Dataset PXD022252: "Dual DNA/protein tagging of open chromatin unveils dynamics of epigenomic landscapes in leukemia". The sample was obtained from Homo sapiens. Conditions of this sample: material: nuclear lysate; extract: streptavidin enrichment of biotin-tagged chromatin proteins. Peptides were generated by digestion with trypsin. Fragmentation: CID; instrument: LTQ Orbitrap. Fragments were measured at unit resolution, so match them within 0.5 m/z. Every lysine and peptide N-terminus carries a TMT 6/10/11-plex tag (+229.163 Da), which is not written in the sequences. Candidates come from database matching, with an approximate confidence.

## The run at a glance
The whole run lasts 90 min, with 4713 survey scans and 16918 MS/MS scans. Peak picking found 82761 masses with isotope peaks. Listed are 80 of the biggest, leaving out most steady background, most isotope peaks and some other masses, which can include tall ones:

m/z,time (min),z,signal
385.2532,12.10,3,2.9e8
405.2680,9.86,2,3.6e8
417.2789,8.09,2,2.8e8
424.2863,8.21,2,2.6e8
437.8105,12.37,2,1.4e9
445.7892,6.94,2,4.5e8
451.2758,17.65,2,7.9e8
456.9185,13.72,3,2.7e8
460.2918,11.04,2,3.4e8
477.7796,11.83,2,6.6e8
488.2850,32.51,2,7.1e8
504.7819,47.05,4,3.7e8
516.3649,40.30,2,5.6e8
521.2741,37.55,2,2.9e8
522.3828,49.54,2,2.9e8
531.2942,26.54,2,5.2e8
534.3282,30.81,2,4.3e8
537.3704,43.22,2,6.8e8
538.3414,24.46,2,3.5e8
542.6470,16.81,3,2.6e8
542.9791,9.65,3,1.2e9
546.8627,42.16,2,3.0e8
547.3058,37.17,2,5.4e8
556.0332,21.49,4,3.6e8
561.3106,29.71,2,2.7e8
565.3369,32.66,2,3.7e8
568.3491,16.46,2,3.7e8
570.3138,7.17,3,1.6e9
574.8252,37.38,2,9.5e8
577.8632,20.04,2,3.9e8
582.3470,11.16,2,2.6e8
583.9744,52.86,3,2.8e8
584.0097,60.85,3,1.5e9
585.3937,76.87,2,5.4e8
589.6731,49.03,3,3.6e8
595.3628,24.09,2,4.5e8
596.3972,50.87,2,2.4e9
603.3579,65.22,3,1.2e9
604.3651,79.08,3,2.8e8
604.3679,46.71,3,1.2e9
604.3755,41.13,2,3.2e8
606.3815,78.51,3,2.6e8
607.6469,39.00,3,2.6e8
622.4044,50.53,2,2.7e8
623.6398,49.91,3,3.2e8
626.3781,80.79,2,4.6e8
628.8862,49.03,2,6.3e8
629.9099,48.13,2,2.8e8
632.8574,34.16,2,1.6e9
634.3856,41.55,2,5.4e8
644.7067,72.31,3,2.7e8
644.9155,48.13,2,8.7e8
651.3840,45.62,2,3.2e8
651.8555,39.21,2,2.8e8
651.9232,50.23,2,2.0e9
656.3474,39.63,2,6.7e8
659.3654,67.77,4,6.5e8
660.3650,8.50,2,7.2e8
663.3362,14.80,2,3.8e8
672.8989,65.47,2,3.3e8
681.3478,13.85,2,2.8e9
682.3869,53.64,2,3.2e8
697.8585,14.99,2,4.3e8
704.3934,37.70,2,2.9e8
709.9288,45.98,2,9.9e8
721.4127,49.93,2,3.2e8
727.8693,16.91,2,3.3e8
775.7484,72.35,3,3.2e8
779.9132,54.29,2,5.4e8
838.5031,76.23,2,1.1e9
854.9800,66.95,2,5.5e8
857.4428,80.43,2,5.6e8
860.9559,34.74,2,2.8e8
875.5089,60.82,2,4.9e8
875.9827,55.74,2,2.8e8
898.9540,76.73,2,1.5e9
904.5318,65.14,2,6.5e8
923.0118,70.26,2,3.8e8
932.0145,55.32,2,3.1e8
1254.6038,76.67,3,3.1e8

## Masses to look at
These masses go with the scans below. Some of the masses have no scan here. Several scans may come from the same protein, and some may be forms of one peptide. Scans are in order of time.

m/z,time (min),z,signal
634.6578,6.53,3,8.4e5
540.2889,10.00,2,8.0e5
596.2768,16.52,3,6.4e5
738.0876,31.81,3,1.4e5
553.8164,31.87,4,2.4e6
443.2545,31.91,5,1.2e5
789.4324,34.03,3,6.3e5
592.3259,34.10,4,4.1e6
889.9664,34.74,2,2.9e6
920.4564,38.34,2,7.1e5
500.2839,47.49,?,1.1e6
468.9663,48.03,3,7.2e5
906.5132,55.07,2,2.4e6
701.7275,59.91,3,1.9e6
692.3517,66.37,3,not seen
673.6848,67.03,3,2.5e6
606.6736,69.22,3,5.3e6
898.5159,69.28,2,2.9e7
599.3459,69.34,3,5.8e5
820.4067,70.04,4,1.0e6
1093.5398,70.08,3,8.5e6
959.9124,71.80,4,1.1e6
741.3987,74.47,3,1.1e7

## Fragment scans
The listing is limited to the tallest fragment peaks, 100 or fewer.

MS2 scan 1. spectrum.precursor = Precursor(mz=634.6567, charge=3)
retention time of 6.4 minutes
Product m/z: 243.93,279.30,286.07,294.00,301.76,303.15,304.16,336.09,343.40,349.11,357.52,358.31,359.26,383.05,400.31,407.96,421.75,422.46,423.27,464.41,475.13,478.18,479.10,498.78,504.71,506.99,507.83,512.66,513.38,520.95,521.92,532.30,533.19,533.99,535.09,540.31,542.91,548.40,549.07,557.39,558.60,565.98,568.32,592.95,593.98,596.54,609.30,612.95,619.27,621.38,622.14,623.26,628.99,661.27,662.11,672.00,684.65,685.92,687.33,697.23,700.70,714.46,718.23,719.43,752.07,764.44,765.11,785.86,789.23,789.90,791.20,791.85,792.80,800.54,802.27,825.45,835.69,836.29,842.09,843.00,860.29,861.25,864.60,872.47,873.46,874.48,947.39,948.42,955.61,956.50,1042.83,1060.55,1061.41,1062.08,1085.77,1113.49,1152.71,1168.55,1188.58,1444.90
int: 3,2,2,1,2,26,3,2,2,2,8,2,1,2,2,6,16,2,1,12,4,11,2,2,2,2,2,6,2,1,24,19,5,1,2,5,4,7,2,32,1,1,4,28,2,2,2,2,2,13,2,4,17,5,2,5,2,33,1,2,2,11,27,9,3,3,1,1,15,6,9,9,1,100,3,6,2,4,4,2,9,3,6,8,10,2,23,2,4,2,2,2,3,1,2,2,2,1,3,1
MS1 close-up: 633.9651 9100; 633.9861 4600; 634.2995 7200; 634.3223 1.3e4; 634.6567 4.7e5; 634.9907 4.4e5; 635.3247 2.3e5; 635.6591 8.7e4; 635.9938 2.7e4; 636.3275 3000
Peptide call: RQAEQLSAAGEGGDAGR (near certain)
Protein: RNA-binding protein PNO1 (PNO1, Q9NRX1)
Ions assigned:
286.07: y3-NH3
303.15: y3
357.52: b4^2+
421.75: b5^2+ or y10-H2O^2+
475.13: y5
478.18: b6^2+
521.92: b7^2+ or y12-H2O^2+
532.30: y6
533.19: y6 13C
557.39: a3 or b8^2+
568.32: b3-NH3
592.95: b9^2+
621.38: b10^2+
628.99: p-H2O^3+
661.27: y7
662.11: y7 13C
685.92: b11^2+
714.46: b4 or b12^2+
718.23: y8
789.23: y9
791.85: b14-NH3^2+ or b14-H2O^2+
800.54: b14^2+
825.45: b5-NH3
860.29: y10
861.25: y10 13C
864.60: b16^2+
947.39: y11
948.42: y11 13C
955.61: b6
956.50: b6 13C
1113.49: b8
1188.58: y13

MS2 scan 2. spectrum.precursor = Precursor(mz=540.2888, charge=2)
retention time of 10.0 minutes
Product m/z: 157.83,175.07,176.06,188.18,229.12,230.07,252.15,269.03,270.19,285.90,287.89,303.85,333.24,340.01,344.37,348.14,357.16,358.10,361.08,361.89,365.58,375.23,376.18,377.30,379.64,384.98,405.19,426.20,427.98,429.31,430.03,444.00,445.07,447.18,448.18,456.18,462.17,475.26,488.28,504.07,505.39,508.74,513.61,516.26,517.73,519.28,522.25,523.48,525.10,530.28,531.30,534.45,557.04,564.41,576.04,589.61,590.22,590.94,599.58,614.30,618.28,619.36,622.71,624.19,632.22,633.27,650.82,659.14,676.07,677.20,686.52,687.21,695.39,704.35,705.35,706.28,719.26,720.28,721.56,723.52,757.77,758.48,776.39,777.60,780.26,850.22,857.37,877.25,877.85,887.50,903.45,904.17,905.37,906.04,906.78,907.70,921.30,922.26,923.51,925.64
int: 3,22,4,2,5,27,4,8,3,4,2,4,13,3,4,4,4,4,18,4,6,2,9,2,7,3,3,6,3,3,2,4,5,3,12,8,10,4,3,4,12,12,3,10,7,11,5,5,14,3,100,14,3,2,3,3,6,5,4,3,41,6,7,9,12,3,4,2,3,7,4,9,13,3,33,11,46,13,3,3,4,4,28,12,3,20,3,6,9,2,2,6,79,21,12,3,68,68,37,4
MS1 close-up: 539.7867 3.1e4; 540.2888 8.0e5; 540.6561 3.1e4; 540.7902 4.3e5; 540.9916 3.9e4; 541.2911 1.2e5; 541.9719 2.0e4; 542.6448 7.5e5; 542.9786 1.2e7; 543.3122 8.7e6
Peptide call: MSGLSAER (near certain)
Protein: Genetic suppressor element 1 (GSE1, Q14687)
Ions assigned:
175.07: y1
333.24: a1
357.16: y3-H2O
361.08: b1
361.89: b1 13C
375.23: y3
448.18: b2
462.17: y4
531.30: p-H2O^2+
614.30: y6-H2O
618.28: b4
619.36: b4 13C
632.22: y6
633.27: y6 13C
705.35: b5
706.28: b5 13C
719.26: y7
720.28: y7 13C
776.39: b6
905.37: b7

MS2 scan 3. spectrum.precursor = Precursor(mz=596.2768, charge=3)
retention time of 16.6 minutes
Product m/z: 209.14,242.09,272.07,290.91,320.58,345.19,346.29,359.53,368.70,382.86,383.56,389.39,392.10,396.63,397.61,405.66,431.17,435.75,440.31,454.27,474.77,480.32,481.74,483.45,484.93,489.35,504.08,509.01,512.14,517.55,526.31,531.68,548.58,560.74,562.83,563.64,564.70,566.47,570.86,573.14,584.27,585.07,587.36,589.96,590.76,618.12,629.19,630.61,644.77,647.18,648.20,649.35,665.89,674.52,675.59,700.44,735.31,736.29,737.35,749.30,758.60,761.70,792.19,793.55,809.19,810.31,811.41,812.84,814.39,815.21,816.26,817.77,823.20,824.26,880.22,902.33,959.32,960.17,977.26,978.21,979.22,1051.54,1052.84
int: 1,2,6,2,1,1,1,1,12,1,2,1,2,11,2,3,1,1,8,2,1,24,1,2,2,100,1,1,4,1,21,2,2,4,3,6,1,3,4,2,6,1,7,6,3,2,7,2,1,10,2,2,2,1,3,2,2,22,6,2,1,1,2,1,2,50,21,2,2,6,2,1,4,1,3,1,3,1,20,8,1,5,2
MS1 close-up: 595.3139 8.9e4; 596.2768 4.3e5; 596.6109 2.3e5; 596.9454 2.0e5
Peptide call: SQDSYPGSPSLS[Phospho]PR (toss-up); alternatively SQDSYPGSPS[Phospho]LSPR (long shot)
Protein: Ran-binding protein 10 (RANBP10, Q6VN20)
Ions assigned (first sequence):
272.07: y2
368.70: y6^2+
440.31: y9-H3PO4^2+
454.27: y4-H3PO4
480.32: y9-H2O^2+
489.35: y9^2+
526.31: b8^2+
570.86: y10^2+
629.19: b4-H2O
647.18: b4
648.20: b4 13C
665.89: b11-H2O^2+
736.29: y6
737.35: y6 13C
749.30: b12-H2O^2+
810.31: b5
811.41: b5 13C
823.20: y7
824.26: y7 13C
880.22: y8
959.32: y9-H2O
960.17: y9-H2O 13C
977.26: y9
978.21: y9 13C
1051.54: b8

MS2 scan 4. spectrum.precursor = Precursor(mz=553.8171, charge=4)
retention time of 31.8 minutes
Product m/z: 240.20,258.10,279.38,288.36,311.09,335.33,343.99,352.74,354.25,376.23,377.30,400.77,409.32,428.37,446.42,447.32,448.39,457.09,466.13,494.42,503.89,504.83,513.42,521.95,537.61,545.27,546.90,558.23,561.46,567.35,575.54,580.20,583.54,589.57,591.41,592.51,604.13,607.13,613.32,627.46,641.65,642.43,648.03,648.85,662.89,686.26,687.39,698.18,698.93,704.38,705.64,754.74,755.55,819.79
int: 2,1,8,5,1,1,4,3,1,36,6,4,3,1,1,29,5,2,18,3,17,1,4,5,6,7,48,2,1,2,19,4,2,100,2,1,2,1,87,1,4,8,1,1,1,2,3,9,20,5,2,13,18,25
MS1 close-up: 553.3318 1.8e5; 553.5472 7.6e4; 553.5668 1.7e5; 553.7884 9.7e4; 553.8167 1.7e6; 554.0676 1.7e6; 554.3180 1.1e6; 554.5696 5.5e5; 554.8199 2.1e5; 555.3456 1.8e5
Peptide call: GPEGHPLHEVLLEQAK (near certain)
Protein: Complex I intermediate-associated protein 30, mitochondrial (NDUFAF1, Q9Y375)
Ions assigned:
288.36: y3^2+
352.74: y4^2+
376.23: y1
377.30: y1 13C
409.32: y5^2+
447.32: y2
448.39: y2 13C
466.13: b11^3+ or y6^2+
503.89: b12^3+
513.42: b3
546.90: b13^3+
575.54: y3
589.57: b14^3+
613.32: b15^3+
687.39: y4-NH3
698.18: b11^2+
704.38: y4
754.74: b12^2+
819.79: b13^2+

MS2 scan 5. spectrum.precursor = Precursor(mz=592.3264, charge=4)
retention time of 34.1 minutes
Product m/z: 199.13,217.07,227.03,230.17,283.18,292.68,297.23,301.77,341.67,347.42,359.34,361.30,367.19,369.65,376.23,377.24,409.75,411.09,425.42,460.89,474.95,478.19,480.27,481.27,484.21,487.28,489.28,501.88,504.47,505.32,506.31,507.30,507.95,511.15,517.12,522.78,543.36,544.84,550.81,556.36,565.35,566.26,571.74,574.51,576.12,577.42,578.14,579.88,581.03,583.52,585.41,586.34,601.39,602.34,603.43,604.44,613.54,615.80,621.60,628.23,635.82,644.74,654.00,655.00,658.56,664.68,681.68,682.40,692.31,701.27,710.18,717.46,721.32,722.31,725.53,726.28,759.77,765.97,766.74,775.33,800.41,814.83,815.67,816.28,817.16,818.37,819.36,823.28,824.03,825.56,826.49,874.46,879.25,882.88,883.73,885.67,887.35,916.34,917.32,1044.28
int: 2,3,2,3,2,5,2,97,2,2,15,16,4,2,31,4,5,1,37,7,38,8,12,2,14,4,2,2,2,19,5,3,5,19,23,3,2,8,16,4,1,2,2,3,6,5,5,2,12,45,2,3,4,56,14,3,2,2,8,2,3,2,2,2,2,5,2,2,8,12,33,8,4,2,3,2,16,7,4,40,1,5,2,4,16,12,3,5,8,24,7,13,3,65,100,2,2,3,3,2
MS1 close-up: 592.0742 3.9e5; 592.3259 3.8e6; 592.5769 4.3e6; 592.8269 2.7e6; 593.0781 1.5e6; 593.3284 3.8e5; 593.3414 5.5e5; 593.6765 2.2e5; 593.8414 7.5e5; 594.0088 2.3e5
Peptide call: HILQQVYNHSVTDPEK (near certain)
Protein: Histone-lysine N-methyltransferase, H3 lysine-79 specific (DOT1L, Q8TEK3)
Ions assigned:
301.77: y3^2+
359.34: y4^2+
361.30: b4^2+
367.19: b1
376.23: y1
377.24: y1 13C
425.42: b5^2+
474.95: b6^2+
480.27: b2
481.27: b2 13C
484.21: b10^3+
487.28: y2-H2O
505.32: y2
506.31: y2 13C
517.12: b11^3+
550.81: b12^3+
602.34: y3
603.43: y3 13C
621.60: b14^3+
701.27: y10-NH3^2+ or y10-H2O^2+
710.18: y10^2+
717.46: y4
721.32: b4
722.31: b4 13C
725.53: b10^2+
759.77: y11^2+
775.33: b11^2+
818.37: y5
819.36: y5 13C
825.56: b12^2+
882.88: b13^2+

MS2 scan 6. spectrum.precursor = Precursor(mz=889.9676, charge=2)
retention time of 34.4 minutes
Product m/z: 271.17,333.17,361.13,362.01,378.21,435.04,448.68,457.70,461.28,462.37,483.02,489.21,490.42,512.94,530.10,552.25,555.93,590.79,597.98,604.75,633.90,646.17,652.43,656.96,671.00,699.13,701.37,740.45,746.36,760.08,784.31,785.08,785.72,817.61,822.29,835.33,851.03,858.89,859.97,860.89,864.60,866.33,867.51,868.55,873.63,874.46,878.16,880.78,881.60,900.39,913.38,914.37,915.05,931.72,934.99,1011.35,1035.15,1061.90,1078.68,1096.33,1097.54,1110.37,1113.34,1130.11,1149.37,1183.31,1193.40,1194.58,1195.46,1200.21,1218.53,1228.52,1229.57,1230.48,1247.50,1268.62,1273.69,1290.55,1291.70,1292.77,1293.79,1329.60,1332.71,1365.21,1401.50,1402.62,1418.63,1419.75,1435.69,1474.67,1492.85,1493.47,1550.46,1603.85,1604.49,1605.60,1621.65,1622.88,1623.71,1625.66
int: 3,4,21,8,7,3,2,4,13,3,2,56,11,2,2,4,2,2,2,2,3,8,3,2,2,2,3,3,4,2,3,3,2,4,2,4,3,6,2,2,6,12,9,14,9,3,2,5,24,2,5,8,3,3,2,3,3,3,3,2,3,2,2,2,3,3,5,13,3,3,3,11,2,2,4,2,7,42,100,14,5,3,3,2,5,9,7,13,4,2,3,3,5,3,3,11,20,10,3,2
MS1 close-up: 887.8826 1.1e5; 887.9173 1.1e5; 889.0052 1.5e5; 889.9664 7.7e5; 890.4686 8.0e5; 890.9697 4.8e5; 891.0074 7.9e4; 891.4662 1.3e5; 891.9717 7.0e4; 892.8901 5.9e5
Peptide call: MQPPTESQVTYLR (near certain)
Protein: Probable ATP-dependent RNA helicase DHX37 (DHX37, Q8IY37)
Ions assigned:
271.17: y2-NH3
333.17: a1
361.13: b1
461.28: a2
489.21: b2
552.25: y4
784.31: b5
866.33: y7
913.38: b6
1110.37: b8-H2O
1290.55: y11
1418.63: y12
1474.67: b11-NH3

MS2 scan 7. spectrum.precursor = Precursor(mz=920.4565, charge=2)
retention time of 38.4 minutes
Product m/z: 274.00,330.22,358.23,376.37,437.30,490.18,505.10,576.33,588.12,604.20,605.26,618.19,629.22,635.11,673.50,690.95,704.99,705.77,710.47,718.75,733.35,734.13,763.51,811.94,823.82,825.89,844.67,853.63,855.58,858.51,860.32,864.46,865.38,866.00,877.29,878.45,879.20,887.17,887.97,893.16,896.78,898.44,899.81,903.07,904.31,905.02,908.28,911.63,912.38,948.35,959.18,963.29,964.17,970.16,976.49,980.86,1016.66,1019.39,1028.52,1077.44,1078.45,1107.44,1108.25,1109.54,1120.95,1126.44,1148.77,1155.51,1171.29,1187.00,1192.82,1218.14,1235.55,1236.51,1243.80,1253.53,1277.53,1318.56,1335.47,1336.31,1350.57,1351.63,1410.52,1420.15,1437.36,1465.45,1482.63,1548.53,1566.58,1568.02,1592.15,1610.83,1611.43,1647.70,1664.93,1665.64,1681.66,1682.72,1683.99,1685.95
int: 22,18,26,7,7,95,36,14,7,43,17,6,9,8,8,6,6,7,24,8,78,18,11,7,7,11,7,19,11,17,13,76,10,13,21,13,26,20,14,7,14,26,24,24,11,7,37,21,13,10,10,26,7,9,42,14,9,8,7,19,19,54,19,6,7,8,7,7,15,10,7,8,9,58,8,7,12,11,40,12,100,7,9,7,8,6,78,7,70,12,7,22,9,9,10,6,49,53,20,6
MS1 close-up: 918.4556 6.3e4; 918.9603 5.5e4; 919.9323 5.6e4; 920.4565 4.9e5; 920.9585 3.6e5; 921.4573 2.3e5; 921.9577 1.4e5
Peptide call: QFVEMVNGTDSEVR (near certain)
Protein: Ran-binding protein 10 (RANBP10, Q6VN20)
Ions assigned:
274.00: y2
330.22: a1
358.23: b1
490.18: y4
505.10: b2
576.33: a3
588.12: y5-NH3
604.20: b3
733.35: b4
763.51: y7
860.32: y8-NH3
864.46: b5
865.38: b5 13C
877.29: y8
878.45: y8 13C
911.63: p-H2O^2+
963.29: b6
964.17: b6 13C
976.49: y9
1077.44: b7
1107.44: y10
1108.25: y10 13C
1235.55: b9
1236.51: y11
1318.56: y12-NH3
1335.47: y12
1336.31: y12 13C
1350.57: b10
1351.63: b10 13C
1465.45: y13-NH3
1482.63: y13
1548.53: b12-H2O
1566.58: b12
1647.70: b13-H2O
1665.64: b13

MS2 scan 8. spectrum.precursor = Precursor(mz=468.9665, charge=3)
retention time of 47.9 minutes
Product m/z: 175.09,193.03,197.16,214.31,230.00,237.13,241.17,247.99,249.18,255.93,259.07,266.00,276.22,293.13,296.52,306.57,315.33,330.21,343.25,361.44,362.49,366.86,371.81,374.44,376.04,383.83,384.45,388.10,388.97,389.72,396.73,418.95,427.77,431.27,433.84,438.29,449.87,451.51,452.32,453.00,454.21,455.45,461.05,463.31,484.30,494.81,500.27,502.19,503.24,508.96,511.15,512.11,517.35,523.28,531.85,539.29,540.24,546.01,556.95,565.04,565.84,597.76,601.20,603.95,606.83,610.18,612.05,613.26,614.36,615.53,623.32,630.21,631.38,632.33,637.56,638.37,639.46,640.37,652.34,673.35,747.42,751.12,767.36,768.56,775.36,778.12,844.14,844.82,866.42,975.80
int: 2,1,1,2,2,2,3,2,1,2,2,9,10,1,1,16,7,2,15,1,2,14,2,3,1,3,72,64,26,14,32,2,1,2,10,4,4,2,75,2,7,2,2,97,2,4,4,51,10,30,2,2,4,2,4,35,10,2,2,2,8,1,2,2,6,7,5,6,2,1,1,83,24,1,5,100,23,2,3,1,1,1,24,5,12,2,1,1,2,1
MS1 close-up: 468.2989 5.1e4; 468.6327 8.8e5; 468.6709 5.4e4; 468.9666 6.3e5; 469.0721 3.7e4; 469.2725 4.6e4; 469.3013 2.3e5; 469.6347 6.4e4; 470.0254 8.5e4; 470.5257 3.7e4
Peptide call: IPVVHQLLTR (near certain)
Protein: Glycylpeptide N-tetradecanoyltransferase 1 (NMT1, P30419)
Ions assigned:
259.07: y2-NH3
276.22: y2
306.57: y5-H2O^2+
343.25: b1
384.45: y6^2+
388.10: b5^2+
433.84: y7^2+
452.32: b6^2+
463.31: p-H2O^3+
502.19: y4
503.24: y4 13C
508.96: b7^2+
531.85: y9^2+
539.29: b3
540.24: b3 13C
565.84: b8^2+
606.83: b9-H2O^2+
613.26: y5-NH3
614.36: y5-NH3 13C
630.21: y5
631.38: y5 13C
638.37: b4
639.46: b4 13C
767.36: y6
775.36: b5

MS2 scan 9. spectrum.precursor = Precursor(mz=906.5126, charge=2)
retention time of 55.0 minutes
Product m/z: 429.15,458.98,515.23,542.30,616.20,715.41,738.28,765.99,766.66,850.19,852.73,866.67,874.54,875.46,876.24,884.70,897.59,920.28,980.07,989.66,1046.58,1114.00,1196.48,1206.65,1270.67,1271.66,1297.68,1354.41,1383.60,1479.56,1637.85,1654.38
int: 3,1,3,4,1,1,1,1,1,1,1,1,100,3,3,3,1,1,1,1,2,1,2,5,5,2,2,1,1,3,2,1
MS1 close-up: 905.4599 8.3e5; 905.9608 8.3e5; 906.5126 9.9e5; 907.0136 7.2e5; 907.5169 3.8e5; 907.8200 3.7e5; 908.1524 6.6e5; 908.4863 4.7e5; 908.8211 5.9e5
Peptide call: AQLPVM[Oxidation]VIVTPQDR (very likely)
Protein: Nucleolar protein 6 (NOL6, Q9H6R4)
Ions assigned:
429.15: b2
515.23: y4
542.30: b3
616.20: y5
1270.67: y11
1271.66: y11 13C
1297.68: b10
1637.85: b13

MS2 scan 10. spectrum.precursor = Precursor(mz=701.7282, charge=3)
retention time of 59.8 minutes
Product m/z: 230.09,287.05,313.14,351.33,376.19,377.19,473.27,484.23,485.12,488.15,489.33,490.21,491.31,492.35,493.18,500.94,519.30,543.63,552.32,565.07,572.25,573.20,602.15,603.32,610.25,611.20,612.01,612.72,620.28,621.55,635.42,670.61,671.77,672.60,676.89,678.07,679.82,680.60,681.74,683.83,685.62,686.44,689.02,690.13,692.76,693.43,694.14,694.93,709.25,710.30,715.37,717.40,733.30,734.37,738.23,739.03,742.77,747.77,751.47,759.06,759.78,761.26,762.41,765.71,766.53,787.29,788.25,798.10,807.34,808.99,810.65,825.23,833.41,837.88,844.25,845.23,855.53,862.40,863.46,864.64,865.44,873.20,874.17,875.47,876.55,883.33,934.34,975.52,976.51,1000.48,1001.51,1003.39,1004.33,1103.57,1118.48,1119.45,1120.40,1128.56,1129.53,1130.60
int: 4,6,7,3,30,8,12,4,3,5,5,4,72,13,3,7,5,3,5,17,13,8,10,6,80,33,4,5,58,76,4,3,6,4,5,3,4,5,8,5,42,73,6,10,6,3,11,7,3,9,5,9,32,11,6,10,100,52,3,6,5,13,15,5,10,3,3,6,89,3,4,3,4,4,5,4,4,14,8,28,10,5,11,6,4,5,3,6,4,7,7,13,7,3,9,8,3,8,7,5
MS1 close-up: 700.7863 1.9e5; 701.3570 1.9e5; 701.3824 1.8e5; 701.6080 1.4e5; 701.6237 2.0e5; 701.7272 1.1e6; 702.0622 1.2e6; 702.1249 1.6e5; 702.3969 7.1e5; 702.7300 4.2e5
Peptide call: GPPEPPPVQLELEDK (near certain)
Protein: Probable ATP-dependent RNA helicase DHX37 (DHX37, Q8IY37)
Ions assigned:
287.05: b1
376.19: y1
377.19: y1 13C
473.27: y2-H2O
491.31: y2
492.35: y2 13C
552.32: y7^2+
565.07: b9^2+
602.15: y8^2+ or y3-H2O
610.25: b4
611.20: b4 13C
620.28: y3
621.55: b10^2+
685.62: b11^2+
715.37: y4-H2O
733.30: y4
734.37: y4 13C
742.77: b12^2+
747.77: y11^2+
807.34: b13^2+
862.40: y5
863.46: y5 13C
864.64: b14^2+
975.52: y6
976.51: y6 13C
1000.48: b8
1103.57: y7
1128.56: b9
1129.53: b9 13C

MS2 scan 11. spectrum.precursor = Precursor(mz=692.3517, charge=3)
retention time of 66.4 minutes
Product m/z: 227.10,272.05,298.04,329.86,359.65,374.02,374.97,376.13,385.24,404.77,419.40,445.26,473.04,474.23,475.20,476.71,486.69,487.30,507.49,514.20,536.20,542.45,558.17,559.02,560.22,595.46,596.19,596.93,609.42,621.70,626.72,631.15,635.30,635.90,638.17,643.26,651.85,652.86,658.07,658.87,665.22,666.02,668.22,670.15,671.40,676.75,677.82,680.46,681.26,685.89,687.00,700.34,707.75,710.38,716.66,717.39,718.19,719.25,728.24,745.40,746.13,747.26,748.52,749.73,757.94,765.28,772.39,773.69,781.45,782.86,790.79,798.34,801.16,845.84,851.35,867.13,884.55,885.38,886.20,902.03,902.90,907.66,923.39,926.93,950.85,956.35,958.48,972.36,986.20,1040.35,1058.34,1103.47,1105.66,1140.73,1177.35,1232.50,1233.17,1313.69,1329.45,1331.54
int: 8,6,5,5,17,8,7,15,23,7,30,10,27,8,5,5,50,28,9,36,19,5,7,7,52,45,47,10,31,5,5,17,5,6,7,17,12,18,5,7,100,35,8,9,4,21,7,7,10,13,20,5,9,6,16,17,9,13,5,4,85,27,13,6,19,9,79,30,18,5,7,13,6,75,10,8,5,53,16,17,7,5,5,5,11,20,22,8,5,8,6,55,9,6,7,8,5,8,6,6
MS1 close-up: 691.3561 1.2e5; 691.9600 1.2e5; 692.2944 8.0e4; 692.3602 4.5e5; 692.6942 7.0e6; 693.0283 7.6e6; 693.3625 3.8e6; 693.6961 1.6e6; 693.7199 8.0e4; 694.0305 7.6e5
Peptide call: FMTHPEFAIEEELPR (near certain)
Protein: Plasma membrane calcium-transporting ATPase 4 (ATP2B4, P23634)
Ions assigned:
272.05: y2
385.24: y3
486.69: b6^2+
514.20: y4
560.22: b7^2+
596.19: b8^2+
609.42: b3
643.26: y5
665.22: y11^2+
707.75: b10-H2O^2+
716.66: b10^2+
728.24: b4-H2O
746.13: b4
747.26: b4 13C
772.39: y6
781.45: b11^2+
845.84: b12^2+
885.38: y7
886.20: y7 13C
950.85: b14^2+
956.35: y8
972.36: b6
1103.47: y9
1232.50: y10
1329.45: y11

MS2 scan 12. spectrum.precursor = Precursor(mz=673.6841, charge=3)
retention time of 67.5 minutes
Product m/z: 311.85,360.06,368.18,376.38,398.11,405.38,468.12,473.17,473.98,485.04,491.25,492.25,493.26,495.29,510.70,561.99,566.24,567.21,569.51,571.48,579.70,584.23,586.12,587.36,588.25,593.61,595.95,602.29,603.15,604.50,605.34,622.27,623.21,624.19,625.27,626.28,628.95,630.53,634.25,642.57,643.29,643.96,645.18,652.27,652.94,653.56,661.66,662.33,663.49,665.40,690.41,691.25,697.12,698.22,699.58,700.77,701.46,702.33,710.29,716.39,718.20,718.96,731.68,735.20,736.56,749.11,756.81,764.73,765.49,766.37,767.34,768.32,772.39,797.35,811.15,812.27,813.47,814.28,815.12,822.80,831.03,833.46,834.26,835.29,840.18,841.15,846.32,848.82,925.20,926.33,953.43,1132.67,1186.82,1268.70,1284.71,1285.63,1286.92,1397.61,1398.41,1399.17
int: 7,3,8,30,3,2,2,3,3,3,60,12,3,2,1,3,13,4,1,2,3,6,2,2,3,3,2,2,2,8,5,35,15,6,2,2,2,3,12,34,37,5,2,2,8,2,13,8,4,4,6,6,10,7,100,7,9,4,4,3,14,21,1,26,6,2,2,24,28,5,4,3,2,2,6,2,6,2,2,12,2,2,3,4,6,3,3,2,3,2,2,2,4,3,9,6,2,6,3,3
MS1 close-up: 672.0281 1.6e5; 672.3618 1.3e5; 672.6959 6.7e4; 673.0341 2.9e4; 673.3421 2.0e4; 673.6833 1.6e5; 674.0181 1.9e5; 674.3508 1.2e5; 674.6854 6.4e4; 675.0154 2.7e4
Peptide call: none found

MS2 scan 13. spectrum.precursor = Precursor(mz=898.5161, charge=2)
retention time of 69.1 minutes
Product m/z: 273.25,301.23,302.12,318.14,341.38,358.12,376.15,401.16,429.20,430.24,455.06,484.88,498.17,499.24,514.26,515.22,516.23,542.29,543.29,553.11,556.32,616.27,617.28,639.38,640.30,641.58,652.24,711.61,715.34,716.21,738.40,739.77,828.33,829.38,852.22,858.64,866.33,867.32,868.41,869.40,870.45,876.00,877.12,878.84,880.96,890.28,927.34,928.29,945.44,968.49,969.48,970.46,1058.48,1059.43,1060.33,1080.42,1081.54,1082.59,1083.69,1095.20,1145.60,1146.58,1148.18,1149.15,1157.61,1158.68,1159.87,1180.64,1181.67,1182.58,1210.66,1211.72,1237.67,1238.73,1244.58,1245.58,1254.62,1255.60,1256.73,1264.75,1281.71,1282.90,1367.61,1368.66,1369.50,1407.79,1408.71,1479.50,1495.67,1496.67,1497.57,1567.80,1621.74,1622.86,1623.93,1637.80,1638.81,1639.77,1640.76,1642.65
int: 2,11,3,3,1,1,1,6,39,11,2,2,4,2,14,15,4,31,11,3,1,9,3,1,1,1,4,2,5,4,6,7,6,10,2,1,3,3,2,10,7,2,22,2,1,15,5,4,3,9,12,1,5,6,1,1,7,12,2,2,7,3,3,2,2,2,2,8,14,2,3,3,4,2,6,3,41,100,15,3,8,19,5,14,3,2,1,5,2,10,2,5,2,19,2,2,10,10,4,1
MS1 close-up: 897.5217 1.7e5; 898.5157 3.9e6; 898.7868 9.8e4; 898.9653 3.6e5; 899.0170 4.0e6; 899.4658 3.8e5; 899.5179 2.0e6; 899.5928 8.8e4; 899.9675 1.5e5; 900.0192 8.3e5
Compared with scan 9, this peptide measures about 15.99 Da lighter. Recurring here: that scan's b2, b3, y4 and y5. Shifted by that mass: that scan's b10 to 1281.71, b13 to 1621.74, y11 to 1254.62.
Peptide call: AQLPVMVIVTPQDR (near certain)
Protein: Nucleolar protein 6 (NOL6, Q9H6R4)
Ions assigned:
273.25: a1
301.23: b1
429.20: b2
430.24: b2 13C
498.17: y4-NH3
514.26: a3
515.22: y4
516.23: y4 13C
542.29: b3
543.29: b3 13C
616.27: y5
617.28: y5 13C
639.38: b4
715.34: y6
738.40: b5
828.33: y7
869.40: b6
870.45: b6 13C
890.28: p-NH3^2+
968.49: b7
1058.48: y9
1081.54: b8
1180.64: b9
1237.67: y11-NH3
1238.73: y11-NH3 13C
1254.62: y11
1264.75: b10-NH3
1281.71: b10
1495.67: y13
1621.74: b13

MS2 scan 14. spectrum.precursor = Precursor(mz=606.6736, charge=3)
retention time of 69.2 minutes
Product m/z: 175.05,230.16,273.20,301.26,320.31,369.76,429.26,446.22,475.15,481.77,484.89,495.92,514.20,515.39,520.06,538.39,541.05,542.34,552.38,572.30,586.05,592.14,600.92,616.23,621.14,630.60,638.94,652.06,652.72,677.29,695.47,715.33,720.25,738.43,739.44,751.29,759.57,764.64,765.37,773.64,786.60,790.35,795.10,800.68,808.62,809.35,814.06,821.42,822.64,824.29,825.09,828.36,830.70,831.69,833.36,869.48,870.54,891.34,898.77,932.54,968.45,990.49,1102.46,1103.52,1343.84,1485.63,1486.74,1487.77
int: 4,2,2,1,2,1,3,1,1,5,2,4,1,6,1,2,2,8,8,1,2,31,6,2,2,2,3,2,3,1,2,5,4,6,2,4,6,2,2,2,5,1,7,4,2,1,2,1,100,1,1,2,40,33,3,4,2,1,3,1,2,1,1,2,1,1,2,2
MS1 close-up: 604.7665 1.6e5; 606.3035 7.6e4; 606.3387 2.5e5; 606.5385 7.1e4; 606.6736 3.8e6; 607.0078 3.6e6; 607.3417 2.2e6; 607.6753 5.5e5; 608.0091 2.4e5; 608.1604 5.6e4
Peptide call: no confident match

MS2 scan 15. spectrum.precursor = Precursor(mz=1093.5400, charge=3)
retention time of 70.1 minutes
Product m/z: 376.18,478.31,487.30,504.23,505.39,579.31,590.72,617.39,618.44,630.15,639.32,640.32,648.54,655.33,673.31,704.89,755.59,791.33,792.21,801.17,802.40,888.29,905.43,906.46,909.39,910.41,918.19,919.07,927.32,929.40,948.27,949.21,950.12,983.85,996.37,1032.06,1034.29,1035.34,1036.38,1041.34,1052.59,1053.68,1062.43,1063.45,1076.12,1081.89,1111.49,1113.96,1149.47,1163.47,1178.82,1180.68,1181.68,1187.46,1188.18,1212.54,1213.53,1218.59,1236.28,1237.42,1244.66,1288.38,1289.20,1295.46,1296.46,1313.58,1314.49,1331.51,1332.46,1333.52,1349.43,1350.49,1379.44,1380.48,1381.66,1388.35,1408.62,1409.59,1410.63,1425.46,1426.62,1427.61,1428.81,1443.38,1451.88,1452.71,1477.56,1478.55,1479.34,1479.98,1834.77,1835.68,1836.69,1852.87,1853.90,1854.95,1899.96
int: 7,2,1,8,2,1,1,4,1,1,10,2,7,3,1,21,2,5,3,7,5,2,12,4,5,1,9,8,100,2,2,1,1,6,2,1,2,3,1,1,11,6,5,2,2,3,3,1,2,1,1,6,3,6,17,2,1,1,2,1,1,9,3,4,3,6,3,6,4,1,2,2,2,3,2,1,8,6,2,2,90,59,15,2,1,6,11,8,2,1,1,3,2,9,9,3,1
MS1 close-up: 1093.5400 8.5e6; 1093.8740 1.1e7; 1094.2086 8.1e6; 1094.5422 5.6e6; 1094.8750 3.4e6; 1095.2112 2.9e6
Peptide call: TFTTNDSDTTIPMDESLQFNSSLQK (near certain)
Protein: Golgi SNAP receptor complex member 2 (GOSR2, O14653)
Ions assigned:
376.18: y1
504.23: y2
505.39: y2 13C
579.31: b3
617.39: y3
618.44: y3 13C
704.89: b11-H2O^2+
791.33: y5
792.21: y5 13C
905.43: y6
906.46: y6 13C
909.39: b6
910.41: b6 13C
918.19: y14-H2O^2+
927.32: y14^2+
1052.59: y7
1053.68: y7 13C
1111.49: b8
1180.68: y8
1181.68: y8 13C
1187.46: b19^2+
1212.54: b9
1213.53: b9 13C
1288.38: b21^2+
1295.46: b10-H2O
1313.58: b10
1314.49: b10 13C
1331.51: b22^2+
1408.62: b11-H2O
1426.62: b11
1427.61: b11 13C
1852.87: y14
1853.90: y14 13C

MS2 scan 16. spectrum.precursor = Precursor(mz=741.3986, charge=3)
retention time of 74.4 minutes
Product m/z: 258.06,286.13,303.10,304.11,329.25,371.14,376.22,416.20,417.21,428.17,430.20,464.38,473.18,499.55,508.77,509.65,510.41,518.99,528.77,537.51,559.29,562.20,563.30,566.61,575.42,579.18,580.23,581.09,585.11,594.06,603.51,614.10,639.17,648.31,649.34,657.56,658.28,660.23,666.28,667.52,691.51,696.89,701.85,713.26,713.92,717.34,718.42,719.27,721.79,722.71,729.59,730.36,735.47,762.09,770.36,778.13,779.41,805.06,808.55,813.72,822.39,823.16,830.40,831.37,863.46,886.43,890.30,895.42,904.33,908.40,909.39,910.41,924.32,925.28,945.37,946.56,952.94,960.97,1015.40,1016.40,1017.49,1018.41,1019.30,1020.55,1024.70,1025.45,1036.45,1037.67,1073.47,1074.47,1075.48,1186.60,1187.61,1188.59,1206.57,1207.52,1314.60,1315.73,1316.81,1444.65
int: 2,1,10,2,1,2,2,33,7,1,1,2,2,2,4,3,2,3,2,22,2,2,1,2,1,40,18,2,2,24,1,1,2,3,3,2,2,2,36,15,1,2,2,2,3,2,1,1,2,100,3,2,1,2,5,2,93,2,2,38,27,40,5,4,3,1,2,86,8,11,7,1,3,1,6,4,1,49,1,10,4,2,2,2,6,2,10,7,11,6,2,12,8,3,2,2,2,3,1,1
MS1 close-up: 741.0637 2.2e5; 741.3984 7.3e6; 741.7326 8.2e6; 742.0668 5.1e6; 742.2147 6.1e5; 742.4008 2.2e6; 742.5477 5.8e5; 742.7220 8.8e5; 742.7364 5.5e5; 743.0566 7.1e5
Peptide call: VTETGLDAGLQELSYLQR (near certain)
Protein: F-box/LRR-repeat protein 12 (FBXL12, Q9NXK8)
Ions assigned:
303.10: y2
416.20: y3
417.21: y3 13C
537.51: b9^2+
559.29: b3
562.20: y4-NH3
563.30: y4-NH3 13C
579.18: y4
580.23: y4 13C
594.06: b10^2+
648.31: y5-H2O
660.23: b4
666.28: y5
713.26: b12-H2O^2+
722.71: b12^2+
779.41: y6
822.39: b14^2+
830.40: b6
908.40: y7
909.39: y7 13C
945.37: b7
946.56: b7 13C
960.97: b16^2+
1016.40: b8
1017.49: b8 13C
1024.70: b17^2+
1036.45: y8
1073.47: b9
1074.47: b9 13C
1186.60: b10
1187.61: b10 13C
1206.57: y10
1207.52: y10 13C
1314.60: b11

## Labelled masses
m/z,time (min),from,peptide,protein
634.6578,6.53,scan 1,RQAEQLSAAGEGGDAGR,PNO1
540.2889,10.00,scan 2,MSGLSAER,GSE1
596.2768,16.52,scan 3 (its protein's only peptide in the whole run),SQDSYPGSPSLS[Phospho]PR (site uncertain),RANBP10 (rests on one peptide)
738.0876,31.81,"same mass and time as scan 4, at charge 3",GPEGHPLHEVLLEQAK,NDUFAF1
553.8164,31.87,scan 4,GPEGHPLHEVLLEQAK,NDUFAF1
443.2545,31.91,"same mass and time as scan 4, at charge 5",GPEGHPLHEVLLEQAK,NDUFAF1
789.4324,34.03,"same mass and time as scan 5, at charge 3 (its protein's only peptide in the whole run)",HILQQVYNHSVTDPEK,DOT1L (rests on one peptide)
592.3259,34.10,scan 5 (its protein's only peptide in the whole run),HILQQVYNHSVTDPEK,DOT1L (rests on one peptide)
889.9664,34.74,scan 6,MQPPTESQVTYLR,DHX37
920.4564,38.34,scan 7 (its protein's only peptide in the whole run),QFVEMVNGTDSEVR,RANBP10 (rests on one peptide)
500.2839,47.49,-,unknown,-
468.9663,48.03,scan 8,IPVVHQLLTR,NMT1
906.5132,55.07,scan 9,AQLPVM[Oxidation]VIVTPQDR,NOL6
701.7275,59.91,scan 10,GPPEPPPVQLELEDK,DHX37
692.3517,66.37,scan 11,FMTHPEFAIEEELPR,ATP2B4
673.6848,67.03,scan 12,unknown,-
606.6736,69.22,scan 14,unknown,-
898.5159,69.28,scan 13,AQLPVMVIVTPQDR,NOL6
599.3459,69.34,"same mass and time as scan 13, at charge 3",AQLPVMVIVTPQDR,NOL6
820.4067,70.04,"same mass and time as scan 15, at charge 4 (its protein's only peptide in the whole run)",TFTTNDSDTTIPMDESLQFNSSLQK,GOSR2 (rests on one peptide)
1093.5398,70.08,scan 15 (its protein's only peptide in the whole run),TFTTNDSDTTIPMDESLQFNSSLQK,GOSR2 (rests on one peptide)
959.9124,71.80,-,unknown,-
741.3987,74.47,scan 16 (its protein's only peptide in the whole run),VTETGLDAGLQELSYLQR,FBXL12 (rests on one peptide)

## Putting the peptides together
- Scans 3 and 7: 2 peptides of Ran-binding protein 10 (RANBP10, Q6VN20). These scans cover residues 336-349 and 358-371 of its 620 residues.
- Scans 6 and 10: 2 peptides of Probable ATP-dependent RNA helicase DHX37 (DHX37, Q8IY37). These scans cover residues 23-37 and 914-926 of its 1157 residues.